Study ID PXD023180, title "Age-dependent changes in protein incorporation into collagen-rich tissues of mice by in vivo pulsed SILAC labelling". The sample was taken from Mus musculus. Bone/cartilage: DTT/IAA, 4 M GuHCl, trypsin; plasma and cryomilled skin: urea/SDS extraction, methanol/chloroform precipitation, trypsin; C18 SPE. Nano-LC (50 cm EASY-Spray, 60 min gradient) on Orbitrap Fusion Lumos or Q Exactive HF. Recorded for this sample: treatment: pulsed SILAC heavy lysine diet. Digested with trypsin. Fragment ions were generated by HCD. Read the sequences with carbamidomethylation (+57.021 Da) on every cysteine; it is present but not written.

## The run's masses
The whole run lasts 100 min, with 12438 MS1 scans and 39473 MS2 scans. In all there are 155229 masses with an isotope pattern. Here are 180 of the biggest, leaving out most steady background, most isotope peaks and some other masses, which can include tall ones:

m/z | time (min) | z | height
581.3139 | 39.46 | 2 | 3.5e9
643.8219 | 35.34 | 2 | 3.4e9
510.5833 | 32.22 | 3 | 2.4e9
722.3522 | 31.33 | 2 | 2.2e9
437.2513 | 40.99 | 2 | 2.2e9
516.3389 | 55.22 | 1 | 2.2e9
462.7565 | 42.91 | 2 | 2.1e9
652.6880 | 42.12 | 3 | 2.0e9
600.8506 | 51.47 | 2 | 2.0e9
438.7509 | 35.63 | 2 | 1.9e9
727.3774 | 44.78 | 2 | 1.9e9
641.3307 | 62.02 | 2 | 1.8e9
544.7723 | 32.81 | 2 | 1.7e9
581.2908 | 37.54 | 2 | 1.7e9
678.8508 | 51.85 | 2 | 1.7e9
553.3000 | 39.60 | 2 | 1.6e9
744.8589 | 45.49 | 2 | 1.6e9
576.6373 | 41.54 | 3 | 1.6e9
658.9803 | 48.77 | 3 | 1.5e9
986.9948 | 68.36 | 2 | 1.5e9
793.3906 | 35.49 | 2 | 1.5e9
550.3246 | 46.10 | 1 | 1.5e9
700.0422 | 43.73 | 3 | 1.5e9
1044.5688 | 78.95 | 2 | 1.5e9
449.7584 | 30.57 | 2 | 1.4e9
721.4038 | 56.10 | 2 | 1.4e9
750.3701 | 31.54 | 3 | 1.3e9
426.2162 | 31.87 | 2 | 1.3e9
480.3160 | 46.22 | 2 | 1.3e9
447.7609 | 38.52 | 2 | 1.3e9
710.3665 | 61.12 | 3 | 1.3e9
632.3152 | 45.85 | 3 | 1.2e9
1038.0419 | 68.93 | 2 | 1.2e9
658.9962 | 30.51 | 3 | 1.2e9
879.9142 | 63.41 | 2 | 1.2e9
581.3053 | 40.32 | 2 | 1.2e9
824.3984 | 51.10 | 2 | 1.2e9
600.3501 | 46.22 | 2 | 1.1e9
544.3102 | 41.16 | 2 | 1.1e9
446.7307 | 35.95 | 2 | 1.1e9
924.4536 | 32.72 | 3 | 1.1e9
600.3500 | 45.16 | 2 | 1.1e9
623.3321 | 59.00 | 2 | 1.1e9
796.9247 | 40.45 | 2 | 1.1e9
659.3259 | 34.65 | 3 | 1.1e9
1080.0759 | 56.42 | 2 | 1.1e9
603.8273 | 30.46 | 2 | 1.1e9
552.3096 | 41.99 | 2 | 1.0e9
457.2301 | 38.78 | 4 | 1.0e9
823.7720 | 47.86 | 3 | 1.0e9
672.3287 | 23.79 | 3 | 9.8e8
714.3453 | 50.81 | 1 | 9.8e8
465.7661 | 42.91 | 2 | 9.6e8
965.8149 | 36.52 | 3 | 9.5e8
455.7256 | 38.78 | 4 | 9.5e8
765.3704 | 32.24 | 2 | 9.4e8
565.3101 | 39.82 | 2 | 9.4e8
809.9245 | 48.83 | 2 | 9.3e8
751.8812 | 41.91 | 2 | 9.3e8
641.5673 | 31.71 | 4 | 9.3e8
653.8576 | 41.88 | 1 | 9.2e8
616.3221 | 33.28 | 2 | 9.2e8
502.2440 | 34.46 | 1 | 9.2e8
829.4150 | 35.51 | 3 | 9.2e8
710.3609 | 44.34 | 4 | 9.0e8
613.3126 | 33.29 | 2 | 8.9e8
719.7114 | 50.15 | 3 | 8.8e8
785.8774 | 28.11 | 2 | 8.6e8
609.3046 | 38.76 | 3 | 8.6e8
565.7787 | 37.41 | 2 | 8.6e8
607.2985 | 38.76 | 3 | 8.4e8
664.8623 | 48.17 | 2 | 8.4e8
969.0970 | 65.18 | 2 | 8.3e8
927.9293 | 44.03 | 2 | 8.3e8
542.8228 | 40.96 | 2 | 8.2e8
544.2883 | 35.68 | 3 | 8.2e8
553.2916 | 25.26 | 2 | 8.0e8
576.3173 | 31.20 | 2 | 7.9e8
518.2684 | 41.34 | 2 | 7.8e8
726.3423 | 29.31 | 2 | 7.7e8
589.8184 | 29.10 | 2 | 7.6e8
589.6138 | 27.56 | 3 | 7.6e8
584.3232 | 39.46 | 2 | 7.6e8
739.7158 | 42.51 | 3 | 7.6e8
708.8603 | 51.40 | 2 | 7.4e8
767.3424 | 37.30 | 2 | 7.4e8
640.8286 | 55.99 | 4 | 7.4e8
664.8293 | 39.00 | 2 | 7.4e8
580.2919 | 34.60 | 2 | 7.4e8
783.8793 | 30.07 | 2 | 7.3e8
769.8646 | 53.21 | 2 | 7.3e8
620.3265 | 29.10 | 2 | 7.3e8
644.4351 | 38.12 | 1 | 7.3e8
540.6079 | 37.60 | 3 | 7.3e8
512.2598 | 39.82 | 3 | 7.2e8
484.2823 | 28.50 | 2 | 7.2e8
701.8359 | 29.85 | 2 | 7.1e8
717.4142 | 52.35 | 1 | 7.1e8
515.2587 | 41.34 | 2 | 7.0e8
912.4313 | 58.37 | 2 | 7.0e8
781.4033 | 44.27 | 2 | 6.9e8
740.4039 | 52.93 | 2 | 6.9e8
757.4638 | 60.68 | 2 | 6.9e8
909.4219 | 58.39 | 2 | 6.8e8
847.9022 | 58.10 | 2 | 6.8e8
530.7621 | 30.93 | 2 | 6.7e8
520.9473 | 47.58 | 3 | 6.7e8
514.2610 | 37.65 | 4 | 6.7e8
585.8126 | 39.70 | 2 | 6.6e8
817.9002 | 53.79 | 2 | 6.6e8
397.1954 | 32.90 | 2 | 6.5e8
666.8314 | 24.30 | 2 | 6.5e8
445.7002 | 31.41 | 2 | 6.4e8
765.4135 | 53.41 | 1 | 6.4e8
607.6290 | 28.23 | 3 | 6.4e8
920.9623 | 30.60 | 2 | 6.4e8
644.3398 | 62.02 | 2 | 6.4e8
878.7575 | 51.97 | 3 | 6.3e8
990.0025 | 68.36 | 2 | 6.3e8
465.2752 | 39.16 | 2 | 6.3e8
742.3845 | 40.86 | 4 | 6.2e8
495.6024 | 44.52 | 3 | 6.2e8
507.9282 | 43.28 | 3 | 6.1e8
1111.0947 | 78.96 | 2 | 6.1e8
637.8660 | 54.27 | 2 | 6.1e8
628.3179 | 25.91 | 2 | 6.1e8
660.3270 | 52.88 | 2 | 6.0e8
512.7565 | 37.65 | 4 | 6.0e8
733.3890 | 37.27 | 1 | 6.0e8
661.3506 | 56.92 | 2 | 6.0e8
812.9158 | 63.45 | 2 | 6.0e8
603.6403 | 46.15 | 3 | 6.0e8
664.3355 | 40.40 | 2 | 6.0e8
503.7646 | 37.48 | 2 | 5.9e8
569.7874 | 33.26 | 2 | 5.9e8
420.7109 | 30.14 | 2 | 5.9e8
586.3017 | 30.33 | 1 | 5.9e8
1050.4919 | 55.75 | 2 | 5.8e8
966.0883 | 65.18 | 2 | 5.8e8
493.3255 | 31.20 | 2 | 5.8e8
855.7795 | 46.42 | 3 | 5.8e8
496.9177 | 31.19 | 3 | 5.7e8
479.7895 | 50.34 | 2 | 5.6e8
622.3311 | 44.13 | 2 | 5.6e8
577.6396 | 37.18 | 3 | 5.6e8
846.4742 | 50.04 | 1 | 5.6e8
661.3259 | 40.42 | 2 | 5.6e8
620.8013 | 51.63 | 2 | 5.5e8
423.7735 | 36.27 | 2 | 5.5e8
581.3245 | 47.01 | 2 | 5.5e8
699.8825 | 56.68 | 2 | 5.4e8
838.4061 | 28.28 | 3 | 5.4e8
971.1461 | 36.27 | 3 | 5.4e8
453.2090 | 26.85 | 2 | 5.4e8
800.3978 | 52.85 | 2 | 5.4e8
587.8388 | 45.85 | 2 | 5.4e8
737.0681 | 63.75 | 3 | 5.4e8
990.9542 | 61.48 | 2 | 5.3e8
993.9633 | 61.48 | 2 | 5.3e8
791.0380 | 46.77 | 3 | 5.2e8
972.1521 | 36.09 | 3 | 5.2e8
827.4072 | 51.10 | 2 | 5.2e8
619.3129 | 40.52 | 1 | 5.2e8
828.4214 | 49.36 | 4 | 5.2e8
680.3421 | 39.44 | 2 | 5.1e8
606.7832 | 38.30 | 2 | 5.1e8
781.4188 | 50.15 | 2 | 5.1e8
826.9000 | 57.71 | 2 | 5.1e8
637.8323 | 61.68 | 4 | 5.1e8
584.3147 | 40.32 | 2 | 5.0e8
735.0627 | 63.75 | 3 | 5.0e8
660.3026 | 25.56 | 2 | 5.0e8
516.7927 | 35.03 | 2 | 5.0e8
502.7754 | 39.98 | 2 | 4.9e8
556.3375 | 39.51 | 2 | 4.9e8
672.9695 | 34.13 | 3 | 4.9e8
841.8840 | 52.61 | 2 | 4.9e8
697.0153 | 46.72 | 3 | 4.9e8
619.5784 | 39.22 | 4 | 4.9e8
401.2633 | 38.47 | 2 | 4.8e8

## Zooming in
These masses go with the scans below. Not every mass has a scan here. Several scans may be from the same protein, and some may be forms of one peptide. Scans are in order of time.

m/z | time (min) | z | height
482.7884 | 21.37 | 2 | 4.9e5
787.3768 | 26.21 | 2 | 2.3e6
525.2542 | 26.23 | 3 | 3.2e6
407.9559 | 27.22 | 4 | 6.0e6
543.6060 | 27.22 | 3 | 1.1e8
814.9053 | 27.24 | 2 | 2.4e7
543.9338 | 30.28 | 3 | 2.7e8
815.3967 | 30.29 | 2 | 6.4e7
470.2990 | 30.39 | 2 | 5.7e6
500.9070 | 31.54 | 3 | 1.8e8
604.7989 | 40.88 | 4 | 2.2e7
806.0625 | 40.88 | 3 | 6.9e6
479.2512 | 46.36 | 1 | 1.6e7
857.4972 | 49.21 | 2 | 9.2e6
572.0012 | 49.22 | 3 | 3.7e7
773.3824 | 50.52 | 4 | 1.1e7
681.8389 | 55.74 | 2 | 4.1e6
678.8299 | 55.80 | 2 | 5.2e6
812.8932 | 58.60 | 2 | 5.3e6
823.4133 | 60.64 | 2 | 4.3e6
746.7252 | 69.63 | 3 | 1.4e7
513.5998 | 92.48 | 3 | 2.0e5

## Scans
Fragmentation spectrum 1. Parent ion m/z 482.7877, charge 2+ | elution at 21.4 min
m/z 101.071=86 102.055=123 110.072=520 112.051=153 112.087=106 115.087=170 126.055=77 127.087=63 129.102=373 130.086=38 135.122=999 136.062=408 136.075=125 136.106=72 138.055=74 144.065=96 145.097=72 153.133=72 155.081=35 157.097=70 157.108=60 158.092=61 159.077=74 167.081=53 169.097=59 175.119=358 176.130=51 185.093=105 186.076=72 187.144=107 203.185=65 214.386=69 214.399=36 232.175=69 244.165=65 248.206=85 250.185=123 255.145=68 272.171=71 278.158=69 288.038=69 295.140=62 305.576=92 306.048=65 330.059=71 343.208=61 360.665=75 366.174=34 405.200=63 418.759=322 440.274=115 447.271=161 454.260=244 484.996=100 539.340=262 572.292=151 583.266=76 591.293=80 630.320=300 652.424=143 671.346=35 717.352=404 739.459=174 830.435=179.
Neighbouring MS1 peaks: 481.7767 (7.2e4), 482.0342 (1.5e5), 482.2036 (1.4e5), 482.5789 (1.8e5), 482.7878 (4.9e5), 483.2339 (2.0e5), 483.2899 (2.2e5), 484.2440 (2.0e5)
Assignments:
  440.274 y3
  539.340 y4
  652.424 y5
  739.459 y6
  418.759 y7++
  447.271 y8++
  129.102 y1-H2O
  130.086 y1-NH3
  295.140 b4-H2O
  101.071 a2
  110.072 imm(H)
  112.087 imm(R-NH3)
Ranking:
1. AGPSIVHRK (0.99)
Source protein: Actin, alpha skeletal muscle (Acta1, P68134) (or a close relative)

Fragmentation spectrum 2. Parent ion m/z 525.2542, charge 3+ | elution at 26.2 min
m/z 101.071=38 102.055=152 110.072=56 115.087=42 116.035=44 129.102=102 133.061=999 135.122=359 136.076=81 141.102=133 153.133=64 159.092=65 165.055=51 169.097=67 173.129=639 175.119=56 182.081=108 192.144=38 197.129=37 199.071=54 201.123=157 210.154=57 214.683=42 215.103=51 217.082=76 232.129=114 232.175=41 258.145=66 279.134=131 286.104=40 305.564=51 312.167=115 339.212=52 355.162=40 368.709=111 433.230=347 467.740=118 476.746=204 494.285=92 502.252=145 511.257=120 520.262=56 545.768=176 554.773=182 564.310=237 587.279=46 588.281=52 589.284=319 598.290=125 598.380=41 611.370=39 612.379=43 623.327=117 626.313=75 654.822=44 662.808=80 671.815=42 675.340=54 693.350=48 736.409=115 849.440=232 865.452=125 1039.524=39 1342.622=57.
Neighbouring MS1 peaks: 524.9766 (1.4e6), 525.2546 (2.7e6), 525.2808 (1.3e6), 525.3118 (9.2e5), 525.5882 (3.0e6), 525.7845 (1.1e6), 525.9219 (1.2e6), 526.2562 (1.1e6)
Assignments:
  133.061 y1
  232.129 y2
  494.285 b4
  623.327 b5
  312.167 b5++
  736.409 b6
  368.709 b6++
  865.452 b7
  433.230 b7++
  476.746 b8++
  1039.524 b9
  520.262 b9++
  1342.622 b12
  671.815 b12++
  116.035 y1-NH3
  215.103 y2-NH3
  339.212 b3-H2O
  467.740 b8-H2O++
  511.257 b9-H2O++
  554.773 b10-H2O++
  598.290 b11-H2O++
  662.808 b12-H2O++
  173.129 internal IS-CO
  199.071 internal ES-H2O
  201.123 internal IS
  217.082 internal ES
  102.055 imm(E)
  110.072 imm(H)
Ranking:
1. RISHELESSSSEVN (0.99)
Source protein: Osteopontin (Spp1, P10923)

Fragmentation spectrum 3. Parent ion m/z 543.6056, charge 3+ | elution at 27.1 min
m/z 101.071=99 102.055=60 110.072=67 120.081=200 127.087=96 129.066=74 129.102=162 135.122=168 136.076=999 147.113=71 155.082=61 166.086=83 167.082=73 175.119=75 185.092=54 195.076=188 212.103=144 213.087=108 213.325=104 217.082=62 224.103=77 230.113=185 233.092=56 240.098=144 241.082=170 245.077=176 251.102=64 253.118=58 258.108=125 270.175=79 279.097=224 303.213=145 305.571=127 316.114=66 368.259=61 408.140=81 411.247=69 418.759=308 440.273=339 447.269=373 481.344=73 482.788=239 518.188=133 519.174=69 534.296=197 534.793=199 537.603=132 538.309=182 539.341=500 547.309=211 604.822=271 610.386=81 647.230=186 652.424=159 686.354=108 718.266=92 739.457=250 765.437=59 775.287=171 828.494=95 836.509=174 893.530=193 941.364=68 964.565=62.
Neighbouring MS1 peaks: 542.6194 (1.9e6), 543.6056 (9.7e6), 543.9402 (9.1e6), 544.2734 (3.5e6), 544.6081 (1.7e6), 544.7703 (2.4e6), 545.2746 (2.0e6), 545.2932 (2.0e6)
Relative to scan 1, the neutral mass is about 664.23 Da heavier. The peaks in common include that scan's y3, y4, y5, y6, y7++ and y8++.
Assignments:
  147.113 y1
  303.213 y2
  440.273 y3
  539.341 y4
  270.175 y4++
  652.424 y5
  739.457 y6
  836.509 y7
  418.759 y7++
  893.530 y8
  447.269 y8++
  964.565 y9
  482.788 y9++
  547.309 y10++
  604.822 y11++
  686.354 y12++
  258.108 b2
  129.102 y1-H2O
  538.309 y10-H2O++
  240.098 b2-H2O
  241.082 b2-NH3
  518.188 b4-H2O
  519.174 b4-NH3
  647.230 b5-H2O
  718.266 b6-H2O
  775.287 b7-H2O
  101.071 a1
  230.113 a2
  537.603 precursor-H2O+++
  127.087 internal GP-CO
  129.066 internal AG
  155.082 internal GP
  167.082 internal PS-H2O
  185.092 internal PS
  217.082 internal DE-CO
  245.077 internal DE
  251.102 internal YD-CO
  279.097 internal YD
  316.114 internal DEA
  408.140 internal EYD
  102.055 imm(E)
  110.072 imm(H)
  136.076 imm(Y)
Ranking:
1. QEYDEAGPSIVHRK (0.99)
Source protein: Actin, alpha skeletal muscle (Acta1, P68134) (or a close relative)

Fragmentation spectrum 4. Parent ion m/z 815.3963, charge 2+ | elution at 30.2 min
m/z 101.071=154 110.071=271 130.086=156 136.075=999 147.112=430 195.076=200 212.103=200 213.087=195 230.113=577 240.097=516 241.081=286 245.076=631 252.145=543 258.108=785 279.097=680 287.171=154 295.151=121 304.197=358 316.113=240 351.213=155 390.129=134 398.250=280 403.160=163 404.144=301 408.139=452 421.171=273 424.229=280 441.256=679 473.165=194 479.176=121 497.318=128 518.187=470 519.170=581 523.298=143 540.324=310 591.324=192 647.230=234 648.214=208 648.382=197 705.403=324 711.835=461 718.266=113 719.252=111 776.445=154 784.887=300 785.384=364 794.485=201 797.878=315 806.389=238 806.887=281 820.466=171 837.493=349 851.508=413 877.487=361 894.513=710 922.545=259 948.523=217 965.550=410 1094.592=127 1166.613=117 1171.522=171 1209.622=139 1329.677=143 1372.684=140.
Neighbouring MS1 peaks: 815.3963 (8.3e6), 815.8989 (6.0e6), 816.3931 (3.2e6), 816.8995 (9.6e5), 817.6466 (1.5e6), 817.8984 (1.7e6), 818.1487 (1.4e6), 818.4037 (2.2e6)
Compared with scan 3, the neutral mass is about 0.98 Da heavier. Recurring here: scan 3's b2 and y1. Moved by the same mass: that scan's y2 to 304.197, y3 to 441.256, y4 to 540.324, y7 to 837.493, y8 to 894.513.
Assignments:
  147.112 y1
  304.197 y2
  441.256 y3
  540.324 y4
  837.493 y7
  894.513 y8
  965.550 y9
  1094.592 y10
  1209.622 y11
  1372.684 y12
  258.108 b2
  421.171 b3
  130.086 y1-NH3
  287.171 y2-NH3
  424.229 y3-NH3
  523.298 y4-NH3
  820.466 y7-NH3
  877.487 y8-NH3
  948.523 y9-NH3
  240.097 b2-H2O
  241.081 b2-NH3
  403.160 b3-H2O
  404.144 b3-NH3
  518.187 b4-H2O
  519.170 b4-NH3
  647.230 b5-H2O
  648.214 b5-NH3
  718.266 b6-H2O
  719.252 b6-NH3
  1171.522 b11-H2O
  101.071 a1
  230.113 a2
  806.389 precursor-H2O++
  806.887 precursor-NH3++
  245.076 internal DE
  279.097 internal YD
  295.151 internal HR[Deamidated]
  316.113 internal DEA
  390.129 internal EYD-H2O
  408.139 internal EYD
  479.176 internal YDEA
  110.071 imm(H)
  136.075 imm(Y)
Ranking:
1. QEYDEAGPSIVHR[Deamidated]K (0.90)
Source protein: Actin, alpha skeletal muscle (Acta1, P68134) (or a close relative)

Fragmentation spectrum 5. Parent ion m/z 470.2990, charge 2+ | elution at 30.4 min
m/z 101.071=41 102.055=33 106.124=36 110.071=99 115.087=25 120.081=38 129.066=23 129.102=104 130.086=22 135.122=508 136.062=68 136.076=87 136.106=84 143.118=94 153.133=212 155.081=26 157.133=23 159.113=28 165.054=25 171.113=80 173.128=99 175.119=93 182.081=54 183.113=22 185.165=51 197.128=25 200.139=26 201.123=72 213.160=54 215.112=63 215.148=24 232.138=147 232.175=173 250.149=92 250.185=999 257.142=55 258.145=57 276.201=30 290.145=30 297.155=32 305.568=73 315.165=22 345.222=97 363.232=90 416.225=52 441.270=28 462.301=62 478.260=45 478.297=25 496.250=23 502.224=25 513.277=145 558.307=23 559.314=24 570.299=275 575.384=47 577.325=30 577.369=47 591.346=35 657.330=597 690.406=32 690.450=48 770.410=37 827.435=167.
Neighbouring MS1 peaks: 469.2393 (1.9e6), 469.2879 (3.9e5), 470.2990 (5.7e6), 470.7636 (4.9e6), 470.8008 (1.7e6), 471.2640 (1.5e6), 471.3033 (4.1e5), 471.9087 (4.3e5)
Assignments:
  153.133 y1
  250.185 y2
  478.297 y4
  577.369 y5
  690.450 y6
  250.149 b2
  363.232 b3
  462.301 b4
  575.384 b5
  690.406 b6
  135.122 y1-H2O
  136.106 y1-NH3
  232.175 y2-H2O
  232.138 b2-H2O
  345.222 b3-H2O
  441.270 internal LVLD
Ranking:
1. DK[Label:13C(6)]LVLDPK[Label:13C(6)] (0.99)
Source protein: Osteopontin (Spp1, P10923)

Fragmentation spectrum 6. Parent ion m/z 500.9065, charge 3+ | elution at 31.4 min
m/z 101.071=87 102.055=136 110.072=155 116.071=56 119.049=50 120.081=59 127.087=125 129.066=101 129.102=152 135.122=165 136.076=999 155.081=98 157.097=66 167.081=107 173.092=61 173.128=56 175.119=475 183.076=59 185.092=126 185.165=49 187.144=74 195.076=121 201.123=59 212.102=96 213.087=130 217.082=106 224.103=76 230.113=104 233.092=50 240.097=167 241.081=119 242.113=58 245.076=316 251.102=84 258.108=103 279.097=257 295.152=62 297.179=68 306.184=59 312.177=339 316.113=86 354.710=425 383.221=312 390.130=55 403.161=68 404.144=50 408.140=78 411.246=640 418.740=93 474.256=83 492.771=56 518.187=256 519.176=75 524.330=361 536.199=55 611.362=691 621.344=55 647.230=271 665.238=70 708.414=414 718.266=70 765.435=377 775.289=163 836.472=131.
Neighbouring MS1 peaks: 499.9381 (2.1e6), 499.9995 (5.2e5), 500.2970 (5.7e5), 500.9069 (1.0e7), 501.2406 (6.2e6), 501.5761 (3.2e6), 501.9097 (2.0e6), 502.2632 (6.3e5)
Compared with scan 3, the neutral mass is about 128.10 Da lighter. Recurring here: that scan's b2. Moved by the same mass: that scan's y2 to 175.119 (y1 here), y3 to 312.177 (y2 here), y4 to 411.246 (y3 here), y5 to 524.330 (y4 here), y6 to 611.362 (y5 here).
Assignments:
  175.119 y1
  312.177 y2
  411.246 y3
  524.330 y4
  611.362 y5
  306.184 y5++
  708.414 y6
  354.710 y6++
  765.435 y7
  383.221 y7++
  836.472 y8
  418.740 y8++
  258.108 b2
  536.199 b4
  665.238 b5
  295.152 y2-NH3
  297.179 y5-H2O++
  474.256 y9-H2O++
  240.097 b2-H2O
  241.081 b2-NH3
  403.161 b3-H2O
  404.144 b3-NH3
  518.187 b4-H2O
  519.176 b4-NH3
  647.230 b5-H2O
  718.266 b6-H2O
  775.289 b7-H2O
  101.071 a1
  230.113 a2
  127.087 internal GP-CO
  129.066 internal AG
  155.081 internal GP
  157.097 internal PS-CO
  167.081 internal PS-H2O
  173.128 internal SI-CO
  185.092 internal PS
  201.123 internal SI
  217.082 internal DE-CO
  224.103 internal GPS-H2O
  242.113 internal GPS
  245.076 internal DE
  251.102 internal YD-CO
  279.097 internal YD
  316.113 internal DEA
  390.130 internal EYD-H2O
  408.140 internal EYD
  102.055 imm(E)
  110.072 imm(H)
  136.076 imm(Y)
Ranking:
1. QEYDEAGPSIVHR (0.99)
Source protein: Actin, alpha skeletal muscle (Acta1, P68134) (or a close relative)

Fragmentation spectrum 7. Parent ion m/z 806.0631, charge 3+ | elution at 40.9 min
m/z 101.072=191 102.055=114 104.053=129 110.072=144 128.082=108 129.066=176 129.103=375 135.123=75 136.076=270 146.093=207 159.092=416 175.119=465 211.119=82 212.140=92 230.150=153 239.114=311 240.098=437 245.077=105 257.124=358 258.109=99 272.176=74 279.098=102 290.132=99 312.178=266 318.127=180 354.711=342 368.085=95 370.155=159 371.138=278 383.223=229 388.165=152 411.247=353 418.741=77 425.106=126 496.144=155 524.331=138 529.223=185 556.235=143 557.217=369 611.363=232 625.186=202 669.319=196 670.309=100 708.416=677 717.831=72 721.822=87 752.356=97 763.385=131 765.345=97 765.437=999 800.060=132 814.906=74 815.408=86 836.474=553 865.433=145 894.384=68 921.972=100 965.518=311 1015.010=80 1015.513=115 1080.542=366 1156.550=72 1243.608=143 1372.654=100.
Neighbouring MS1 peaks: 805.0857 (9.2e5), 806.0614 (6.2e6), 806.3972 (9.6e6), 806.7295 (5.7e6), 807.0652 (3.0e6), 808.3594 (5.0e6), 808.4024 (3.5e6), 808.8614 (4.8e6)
Relative to scan 6, this peptide measures about 915.47 Da heavier. The peaks in common include that scan's y4, y5, y6, y6++, y7, y7++, y8 and y8++.
Assignments:
  175.119 y1
  312.178 y2
  411.247 y3
  524.331 y4
  611.363 y5
  708.416 y6
  354.711 y6++
  765.437 y7
  383.223 y7++
  836.474 y8
  418.741 y8++
  965.518 y9
  1080.542 y10
  1243.608 y11
  1372.654 y12
  814.906 y14++
  865.433 y15++
  921.972 y16++
  1015.010 y17++
  257.124 b2
  388.165 b3
  239.114 b2-H2O
  240.098 b2-NH3
  370.155 b3-H2O
  371.138 b3-NH3
  556.235 b4-H2O
  557.217 b4-NH3
  669.319 b5-H2O
  1156.550 b9-NH3
  101.072 a1
  800.060 precursor-H2O+++
  129.066 internal AG
  212.140 internal TK-H2O
  230.150 internal TK
  245.077 internal DE
  258.109 internal QE
  279.098 internal YD
  290.132 internal MW-CO
  318.127 internal MW
  102.055 imm(E)
  104.053 imm(M)
  110.072 imm(H)
  136.076 imm(Y)
  159.092 imm(W)
  815.408 y14++ 13C
  1015.513 y17++ 13C
Ranking:
1. QQMWITKQEYDEAGPSIVHR (0.99)
Source protein: Actin, alpha skeletal muscle (Acta1, P68134)

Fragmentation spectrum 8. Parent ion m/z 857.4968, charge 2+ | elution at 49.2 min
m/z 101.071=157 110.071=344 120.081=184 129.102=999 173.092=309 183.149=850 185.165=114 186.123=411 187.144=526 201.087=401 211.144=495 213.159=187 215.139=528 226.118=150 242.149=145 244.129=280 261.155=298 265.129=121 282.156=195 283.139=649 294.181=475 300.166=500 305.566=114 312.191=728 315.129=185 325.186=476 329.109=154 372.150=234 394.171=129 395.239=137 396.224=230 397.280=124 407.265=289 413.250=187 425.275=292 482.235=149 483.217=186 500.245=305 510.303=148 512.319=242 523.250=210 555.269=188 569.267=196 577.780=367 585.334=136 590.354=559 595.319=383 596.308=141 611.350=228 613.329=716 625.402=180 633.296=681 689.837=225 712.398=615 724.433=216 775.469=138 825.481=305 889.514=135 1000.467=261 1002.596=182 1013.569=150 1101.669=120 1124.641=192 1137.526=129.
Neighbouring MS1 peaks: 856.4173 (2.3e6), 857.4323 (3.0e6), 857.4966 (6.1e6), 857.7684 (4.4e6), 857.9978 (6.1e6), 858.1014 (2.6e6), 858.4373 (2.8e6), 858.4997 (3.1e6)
Assignments:
  590.354 y5
  775.469 y7
  889.514 y8
  1002.596 y9
  1101.669 y10
  201.087 b2
  315.129 b3
  372.150 b4
  500.245 b5
  613.329 b6
  712.398 b7
  825.481 b8
  1124.641 b11
  611.350 b12++
  482.235 b5-H2O
  483.217 b5-NH3
  595.319 b6-H2O
  596.308 b6-NH3
  173.092 a2
  585.334 a6
  294.181 internal PIT-H2O
  300.166 internal NGK
  312.191 internal PIT
  413.250 internal NGKL
  425.275 internal PITI
  120.081 imm(F)
Ranking:
1. AENGKLVINGKPITIF (0.99)
Source protein: Glyceraldehyde-3-phosphate dehydrogenase (Gapdh, P16858)

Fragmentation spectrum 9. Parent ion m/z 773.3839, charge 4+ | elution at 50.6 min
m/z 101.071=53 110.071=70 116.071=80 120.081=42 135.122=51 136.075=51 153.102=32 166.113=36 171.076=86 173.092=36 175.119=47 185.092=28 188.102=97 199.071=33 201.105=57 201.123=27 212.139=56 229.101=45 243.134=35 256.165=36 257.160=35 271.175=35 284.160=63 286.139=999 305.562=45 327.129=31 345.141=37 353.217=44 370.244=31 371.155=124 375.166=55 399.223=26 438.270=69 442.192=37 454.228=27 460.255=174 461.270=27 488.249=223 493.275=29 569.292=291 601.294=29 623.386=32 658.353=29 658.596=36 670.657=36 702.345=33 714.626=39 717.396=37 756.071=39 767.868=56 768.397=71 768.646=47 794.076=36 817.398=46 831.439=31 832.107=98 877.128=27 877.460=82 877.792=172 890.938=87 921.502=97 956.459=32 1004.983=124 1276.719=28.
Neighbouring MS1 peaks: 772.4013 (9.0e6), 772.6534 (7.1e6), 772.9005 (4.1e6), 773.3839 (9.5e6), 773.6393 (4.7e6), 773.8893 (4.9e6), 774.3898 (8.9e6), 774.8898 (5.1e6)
Assignments:
  461.270 y4
  702.345 y12++
  767.868 y13++
  817.398 y14++
  890.938 y15++
  956.459 y16++
  1004.983 y17++
  257.160 b2
  370.244 b3
  120.081 b2-H2O++
  353.217 b3-NH3
  623.386 b6-H2O
  110.071 imm(H)
  136.075 imm(Y)
Ranking:
1. R[Deamidated]VIISAPSADAPMFVMGVNHEKYDNSLK (0.40)
Source protein: Glyceraldehyde-3-phosphate dehydrogenase (Gapdh, P16858), if the peptide is right

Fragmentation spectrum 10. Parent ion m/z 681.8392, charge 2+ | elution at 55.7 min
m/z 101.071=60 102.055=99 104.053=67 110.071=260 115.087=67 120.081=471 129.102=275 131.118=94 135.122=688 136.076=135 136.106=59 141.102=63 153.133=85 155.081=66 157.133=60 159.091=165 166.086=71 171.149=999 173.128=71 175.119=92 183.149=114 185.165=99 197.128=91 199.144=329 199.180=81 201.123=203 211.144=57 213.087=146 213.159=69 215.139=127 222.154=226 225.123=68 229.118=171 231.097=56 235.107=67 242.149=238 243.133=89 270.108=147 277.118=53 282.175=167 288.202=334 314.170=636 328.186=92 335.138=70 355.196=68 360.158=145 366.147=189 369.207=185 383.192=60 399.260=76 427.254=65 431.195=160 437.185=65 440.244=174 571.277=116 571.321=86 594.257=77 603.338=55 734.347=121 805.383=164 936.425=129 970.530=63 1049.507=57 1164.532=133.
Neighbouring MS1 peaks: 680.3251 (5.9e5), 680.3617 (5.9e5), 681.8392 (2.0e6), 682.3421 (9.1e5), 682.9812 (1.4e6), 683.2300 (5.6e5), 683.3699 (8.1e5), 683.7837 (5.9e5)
Assignments:
  282.175 y2
  369.207 y3
  440.244 y4
  734.347 y6
  805.383 y7
  936.425 y8
  1049.507 y9
  1164.532 y10
  199.144 b2
  314.170 b3
  427.254 b4
  171.149 a2
  399.260 a4
  328.186 internal VDL
  360.158 internal DLM
  366.147 internal MAY
  431.195 internal DLMA
  437.185 internal AYMA
  102.055 imm(E)
  104.053 imm(M)
  136.076 imm(Y)
Ranking:
1. VVDLMAYMASK[Label:13C(6)]E (0.99)
Source protein: Glyceraldehyde-3-phosphate dehydrogenase (Gapdh, P16858)

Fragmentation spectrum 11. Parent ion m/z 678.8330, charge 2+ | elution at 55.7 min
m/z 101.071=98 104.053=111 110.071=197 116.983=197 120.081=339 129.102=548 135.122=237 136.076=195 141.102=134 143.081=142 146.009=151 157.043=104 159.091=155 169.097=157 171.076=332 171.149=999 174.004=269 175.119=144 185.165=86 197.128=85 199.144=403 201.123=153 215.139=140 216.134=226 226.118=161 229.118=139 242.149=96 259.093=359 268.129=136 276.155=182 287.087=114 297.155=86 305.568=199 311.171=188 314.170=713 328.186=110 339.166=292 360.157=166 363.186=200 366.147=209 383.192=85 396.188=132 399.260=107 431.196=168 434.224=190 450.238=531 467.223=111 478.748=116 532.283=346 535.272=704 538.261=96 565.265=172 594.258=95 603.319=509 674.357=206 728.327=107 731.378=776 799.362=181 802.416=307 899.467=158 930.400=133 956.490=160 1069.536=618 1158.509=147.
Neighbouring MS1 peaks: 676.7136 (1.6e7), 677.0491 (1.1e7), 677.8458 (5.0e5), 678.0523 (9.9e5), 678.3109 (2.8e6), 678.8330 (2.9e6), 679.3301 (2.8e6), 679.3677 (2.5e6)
Against scan 10, this peptide measures about 6.01 Da lighter. The peaks in common include scan 10's b2 and b3. Moved by the same mass: that scan's y2 to 276.155, y3 to 363.186, y4 to 434.224, y6 to 728.327, y7 to 799.362.
Assignments:
  276.155 y2
  363.186 y3
  434.224 y4
  565.265 y5
  728.327 y6
  799.362 y7
  930.400 y8
  1158.509 y10
  199.144 b2
  314.170 b3
  171.149 a2
  328.186 internal VDL
  360.157 internal DLM
  366.147 internal MAY
  431.196 internal DLMA
  104.053 imm(M)
  136.076 imm(Y)
Ranking:
1. VVDLMAYMASKE (0.99)
Source protein: Glyceraldehyde-3-phosphate dehydrogenase (Gapdh, P16858)

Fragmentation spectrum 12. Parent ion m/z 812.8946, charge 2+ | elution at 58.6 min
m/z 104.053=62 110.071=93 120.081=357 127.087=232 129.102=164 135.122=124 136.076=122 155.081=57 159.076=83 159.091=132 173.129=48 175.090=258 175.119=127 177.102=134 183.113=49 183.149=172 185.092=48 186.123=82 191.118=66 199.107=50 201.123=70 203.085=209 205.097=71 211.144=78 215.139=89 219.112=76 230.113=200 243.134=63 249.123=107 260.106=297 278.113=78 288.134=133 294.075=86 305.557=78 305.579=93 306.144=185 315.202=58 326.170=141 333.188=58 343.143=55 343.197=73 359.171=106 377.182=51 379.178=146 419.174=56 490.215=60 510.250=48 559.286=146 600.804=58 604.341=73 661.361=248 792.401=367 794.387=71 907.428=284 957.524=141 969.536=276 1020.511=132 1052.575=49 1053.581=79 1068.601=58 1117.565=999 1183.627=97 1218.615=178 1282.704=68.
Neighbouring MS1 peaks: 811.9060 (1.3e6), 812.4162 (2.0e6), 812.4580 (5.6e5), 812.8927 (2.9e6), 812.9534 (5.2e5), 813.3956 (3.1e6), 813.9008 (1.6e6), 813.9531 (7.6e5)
Assignments:
  175.119 y1
  333.188 y3
  604.341 y6
  661.361 y7
  792.401 y8
  907.428 y9
  1020.511 y10
  1117.565 y11
  559.286 y11++
  1218.615 y12
  203.085 b2
  260.106 b3
  600.804 y12-H2O++
  490.215 b5-H2O
  175.090 a2
  159.076 internal AS
  173.129 internal SL-CO
  177.102 internal GF-CO
  183.113 internal SL-H2O
  183.149 internal PL-CO
  199.107 internal TP
  201.123 internal SL
  205.097 internal GF
  211.144 internal PL
  230.113 internal ASA
  249.123 internal FT
  288.134 internal GFT-H2O
  306.144 internal GFT
  326.170 internal PLD
  343.197 internal LASA
  104.053 imm(M)
  120.081 imm(F)
Ranking:
1. AMGFTPLDMGSLASAR (0.99)
Source protein: Metalloreductase STEAP3 (Steap3, Q8CI59)

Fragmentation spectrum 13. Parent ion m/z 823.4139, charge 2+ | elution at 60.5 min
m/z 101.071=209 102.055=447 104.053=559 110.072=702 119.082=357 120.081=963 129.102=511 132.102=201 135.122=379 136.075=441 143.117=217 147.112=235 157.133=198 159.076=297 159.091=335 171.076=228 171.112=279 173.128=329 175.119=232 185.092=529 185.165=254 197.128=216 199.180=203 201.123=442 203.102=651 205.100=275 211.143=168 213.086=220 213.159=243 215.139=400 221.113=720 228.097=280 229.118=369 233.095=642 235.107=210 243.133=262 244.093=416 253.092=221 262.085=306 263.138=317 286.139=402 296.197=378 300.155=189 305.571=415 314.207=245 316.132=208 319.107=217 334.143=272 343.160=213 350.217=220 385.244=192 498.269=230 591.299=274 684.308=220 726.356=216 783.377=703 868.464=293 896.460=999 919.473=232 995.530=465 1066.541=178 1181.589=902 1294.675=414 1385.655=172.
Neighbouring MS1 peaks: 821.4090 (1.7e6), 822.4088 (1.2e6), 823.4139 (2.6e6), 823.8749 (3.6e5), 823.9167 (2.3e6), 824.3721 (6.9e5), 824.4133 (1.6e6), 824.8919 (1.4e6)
Assignments:
  221.113 y2
  213.159 b2
  350.217 b3
  726.356 b6
  783.377 b7
  896.460 b8
  995.530 b9
  498.269 b9++
  1181.589 b11
  591.299 b11++
  1294.675 b12
  102.055 y1-H2O
  203.102 y2-H2O
  334.143 y3-H2O
  185.165 a2
  868.464 a8
  143.117 internal GI-CO
  171.112 internal GI
  201.123 internal VE-CO
  205.100 internal MT-CO
  229.118 internal VE
  233.095 internal MT
  253.092 internal HD
  286.139 internal VEG
  300.155 internal EGL
  104.053 imm(M)
  110.072 imm(H)
  120.081 imm(F)
Ranking:
1. VIHDNFGIVEGLMTT (0.95)
Source protein: Glyceraldehyde-3-phosphate dehydrogenase (Gapdh, P16858)

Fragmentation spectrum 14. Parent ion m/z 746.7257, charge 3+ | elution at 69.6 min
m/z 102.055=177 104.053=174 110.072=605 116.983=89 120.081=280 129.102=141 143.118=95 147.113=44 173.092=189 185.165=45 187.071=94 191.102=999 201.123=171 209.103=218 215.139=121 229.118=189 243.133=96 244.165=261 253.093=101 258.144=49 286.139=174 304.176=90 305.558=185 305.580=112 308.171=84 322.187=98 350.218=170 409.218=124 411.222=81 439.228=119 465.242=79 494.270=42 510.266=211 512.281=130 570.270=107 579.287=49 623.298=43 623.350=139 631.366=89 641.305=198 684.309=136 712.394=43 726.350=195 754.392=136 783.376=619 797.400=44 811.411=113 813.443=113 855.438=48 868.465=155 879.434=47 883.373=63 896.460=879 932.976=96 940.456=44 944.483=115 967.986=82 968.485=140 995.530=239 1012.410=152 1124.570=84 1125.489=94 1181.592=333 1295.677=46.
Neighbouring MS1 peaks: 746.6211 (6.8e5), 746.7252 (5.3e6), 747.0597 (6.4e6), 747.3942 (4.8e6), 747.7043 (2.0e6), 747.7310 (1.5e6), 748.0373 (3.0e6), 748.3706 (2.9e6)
Against scan 13, the neutral mass is about 592.34 Da heavier. Shared peaks include that scan's b3, b6, b7, b8, b9 and b11. Shifted by that mass: scan 13's y2 to 813.443 (y8 here).
Assignments:
  191.102 y2
  512.281 y5
  712.394 y7
  813.443 y8
  944.483 y9
  350.218 b3
  465.242 b4
  579.287 b5
  726.350 b6
  783.376 b7
  896.460 b8
  995.530 b9
  1124.570 b10
  1181.592 b11
  967.986 b18++
  173.092 y2-H2O
  494.270 y5-H2O
  879.434 b8-NH3
  185.165 a2
  868.465 a8
  187.071 internal EG
  201.123 internal TV
  209.103 internal HA
  215.139 internal IT
  229.118 internal VE
  253.093 internal HD
  286.139 internal VEG
  308.171 internal VHA
  322.187 internal HAI
  409.218 internal TVHA
  439.228 internal TTVH
  102.055 imm(E)
  104.053 imm(M)
  110.072 imm(H)
  120.081 imm(F)
  968.485 b18++ 13C
Ranking:
1. VIHDNFGIVEGLMTTVHAITA (0.99)
Source protein: Glyceraldehyde-3-phosphate dehydrogenase (Gapdh, P16858)

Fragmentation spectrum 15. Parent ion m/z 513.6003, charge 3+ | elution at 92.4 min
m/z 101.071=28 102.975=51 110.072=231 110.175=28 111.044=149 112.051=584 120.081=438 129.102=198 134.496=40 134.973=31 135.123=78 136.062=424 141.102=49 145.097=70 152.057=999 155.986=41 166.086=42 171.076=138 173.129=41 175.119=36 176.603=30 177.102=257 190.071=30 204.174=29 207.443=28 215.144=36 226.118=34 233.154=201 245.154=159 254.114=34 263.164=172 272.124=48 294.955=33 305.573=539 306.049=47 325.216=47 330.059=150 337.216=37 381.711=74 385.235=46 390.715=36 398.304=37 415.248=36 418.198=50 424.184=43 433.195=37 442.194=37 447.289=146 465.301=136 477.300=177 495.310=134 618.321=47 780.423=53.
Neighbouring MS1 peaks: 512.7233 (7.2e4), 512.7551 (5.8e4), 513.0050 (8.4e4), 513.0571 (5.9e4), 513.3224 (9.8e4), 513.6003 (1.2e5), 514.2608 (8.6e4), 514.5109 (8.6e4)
Assignments: no assignments
Ranking: unidentified

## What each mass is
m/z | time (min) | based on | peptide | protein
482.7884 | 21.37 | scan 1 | AGPSIVHRK | Acta1 (or a close relative)
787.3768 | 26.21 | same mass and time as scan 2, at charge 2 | RISHELESSSSEVN | Spp1
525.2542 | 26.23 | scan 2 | RISHELESSSSEVN | Spp1
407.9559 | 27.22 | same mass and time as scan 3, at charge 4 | QEYDEAGPSIVHRK | Acta1 (or a close relative)
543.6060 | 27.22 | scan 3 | QEYDEAGPSIVHRK | Acta1 (or a close relative)
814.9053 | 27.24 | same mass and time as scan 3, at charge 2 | QEYDEAGPSIVHRK | Acta1 (or a close relative)
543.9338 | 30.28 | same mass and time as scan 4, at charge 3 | QEYDEAGPSIVHR[Deamidated]K | Acta1 (or a close relative)
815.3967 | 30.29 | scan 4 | QEYDEAGPSIVHR[Deamidated]K | Acta1 (or a close relative)
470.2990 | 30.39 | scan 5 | DK[Label:13C(6)]LVLDPK[Label:13C(6)] | Spp1
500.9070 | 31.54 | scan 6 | QEYDEAGPSIVHR | Acta1 (or a close relative)
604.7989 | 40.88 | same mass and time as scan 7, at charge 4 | QQMWITKQEYDEAGPSIVHR | Acta1
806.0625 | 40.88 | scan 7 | QQMWITKQEYDEAGPSIVHR | Acta1
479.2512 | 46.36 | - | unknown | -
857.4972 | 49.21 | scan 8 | AENGKLVINGKPITIF | Gapdh
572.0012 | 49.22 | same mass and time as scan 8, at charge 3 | AENGKLVINGKPITIF | Gapdh
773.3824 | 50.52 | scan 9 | R[Deamidated]VIISAPSADAPMFVMGVNHEKYDNSLK (only a guess) | Gapdh, if the peptide is right
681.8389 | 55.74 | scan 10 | VVDLMAYMASK[Label:13C(6)]E | Gapdh
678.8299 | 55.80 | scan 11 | VVDLMAYMASKE | Gapdh
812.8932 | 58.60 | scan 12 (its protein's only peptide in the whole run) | AMGFTPLDMGSLASAR | Steap3 (rests on one peptide)
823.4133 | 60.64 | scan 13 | VIHDNFGIVEGLMTT | Gapdh
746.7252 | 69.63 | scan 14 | VIHDNFGIVEGLMTTVHAITA | Gapdh
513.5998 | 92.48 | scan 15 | unknown | -

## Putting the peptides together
- Scans 1, 3, 4, 6 and 7: 4 peptides of Actin, alpha skeletal muscle (Acta1, P68134). These scans cover residues 355-375 of its 377 residues. 3 of the peptides could also come from a close relative.
- Scans 2 and 5: 2 peptides of Osteopontin (Spp1, P10923). These scans cover residues 263-270 and 281-294 of its 294 residues.
- Scans 8, 10, 11, 13 and 14: 4 peptides of Glyceraldehyde-3-phosphate dehydrogenase (Gapdh, P16858). These scans cover residues 60-75, 161-181 and 322-333 of its 333 residues. Scan 9 may belong here too.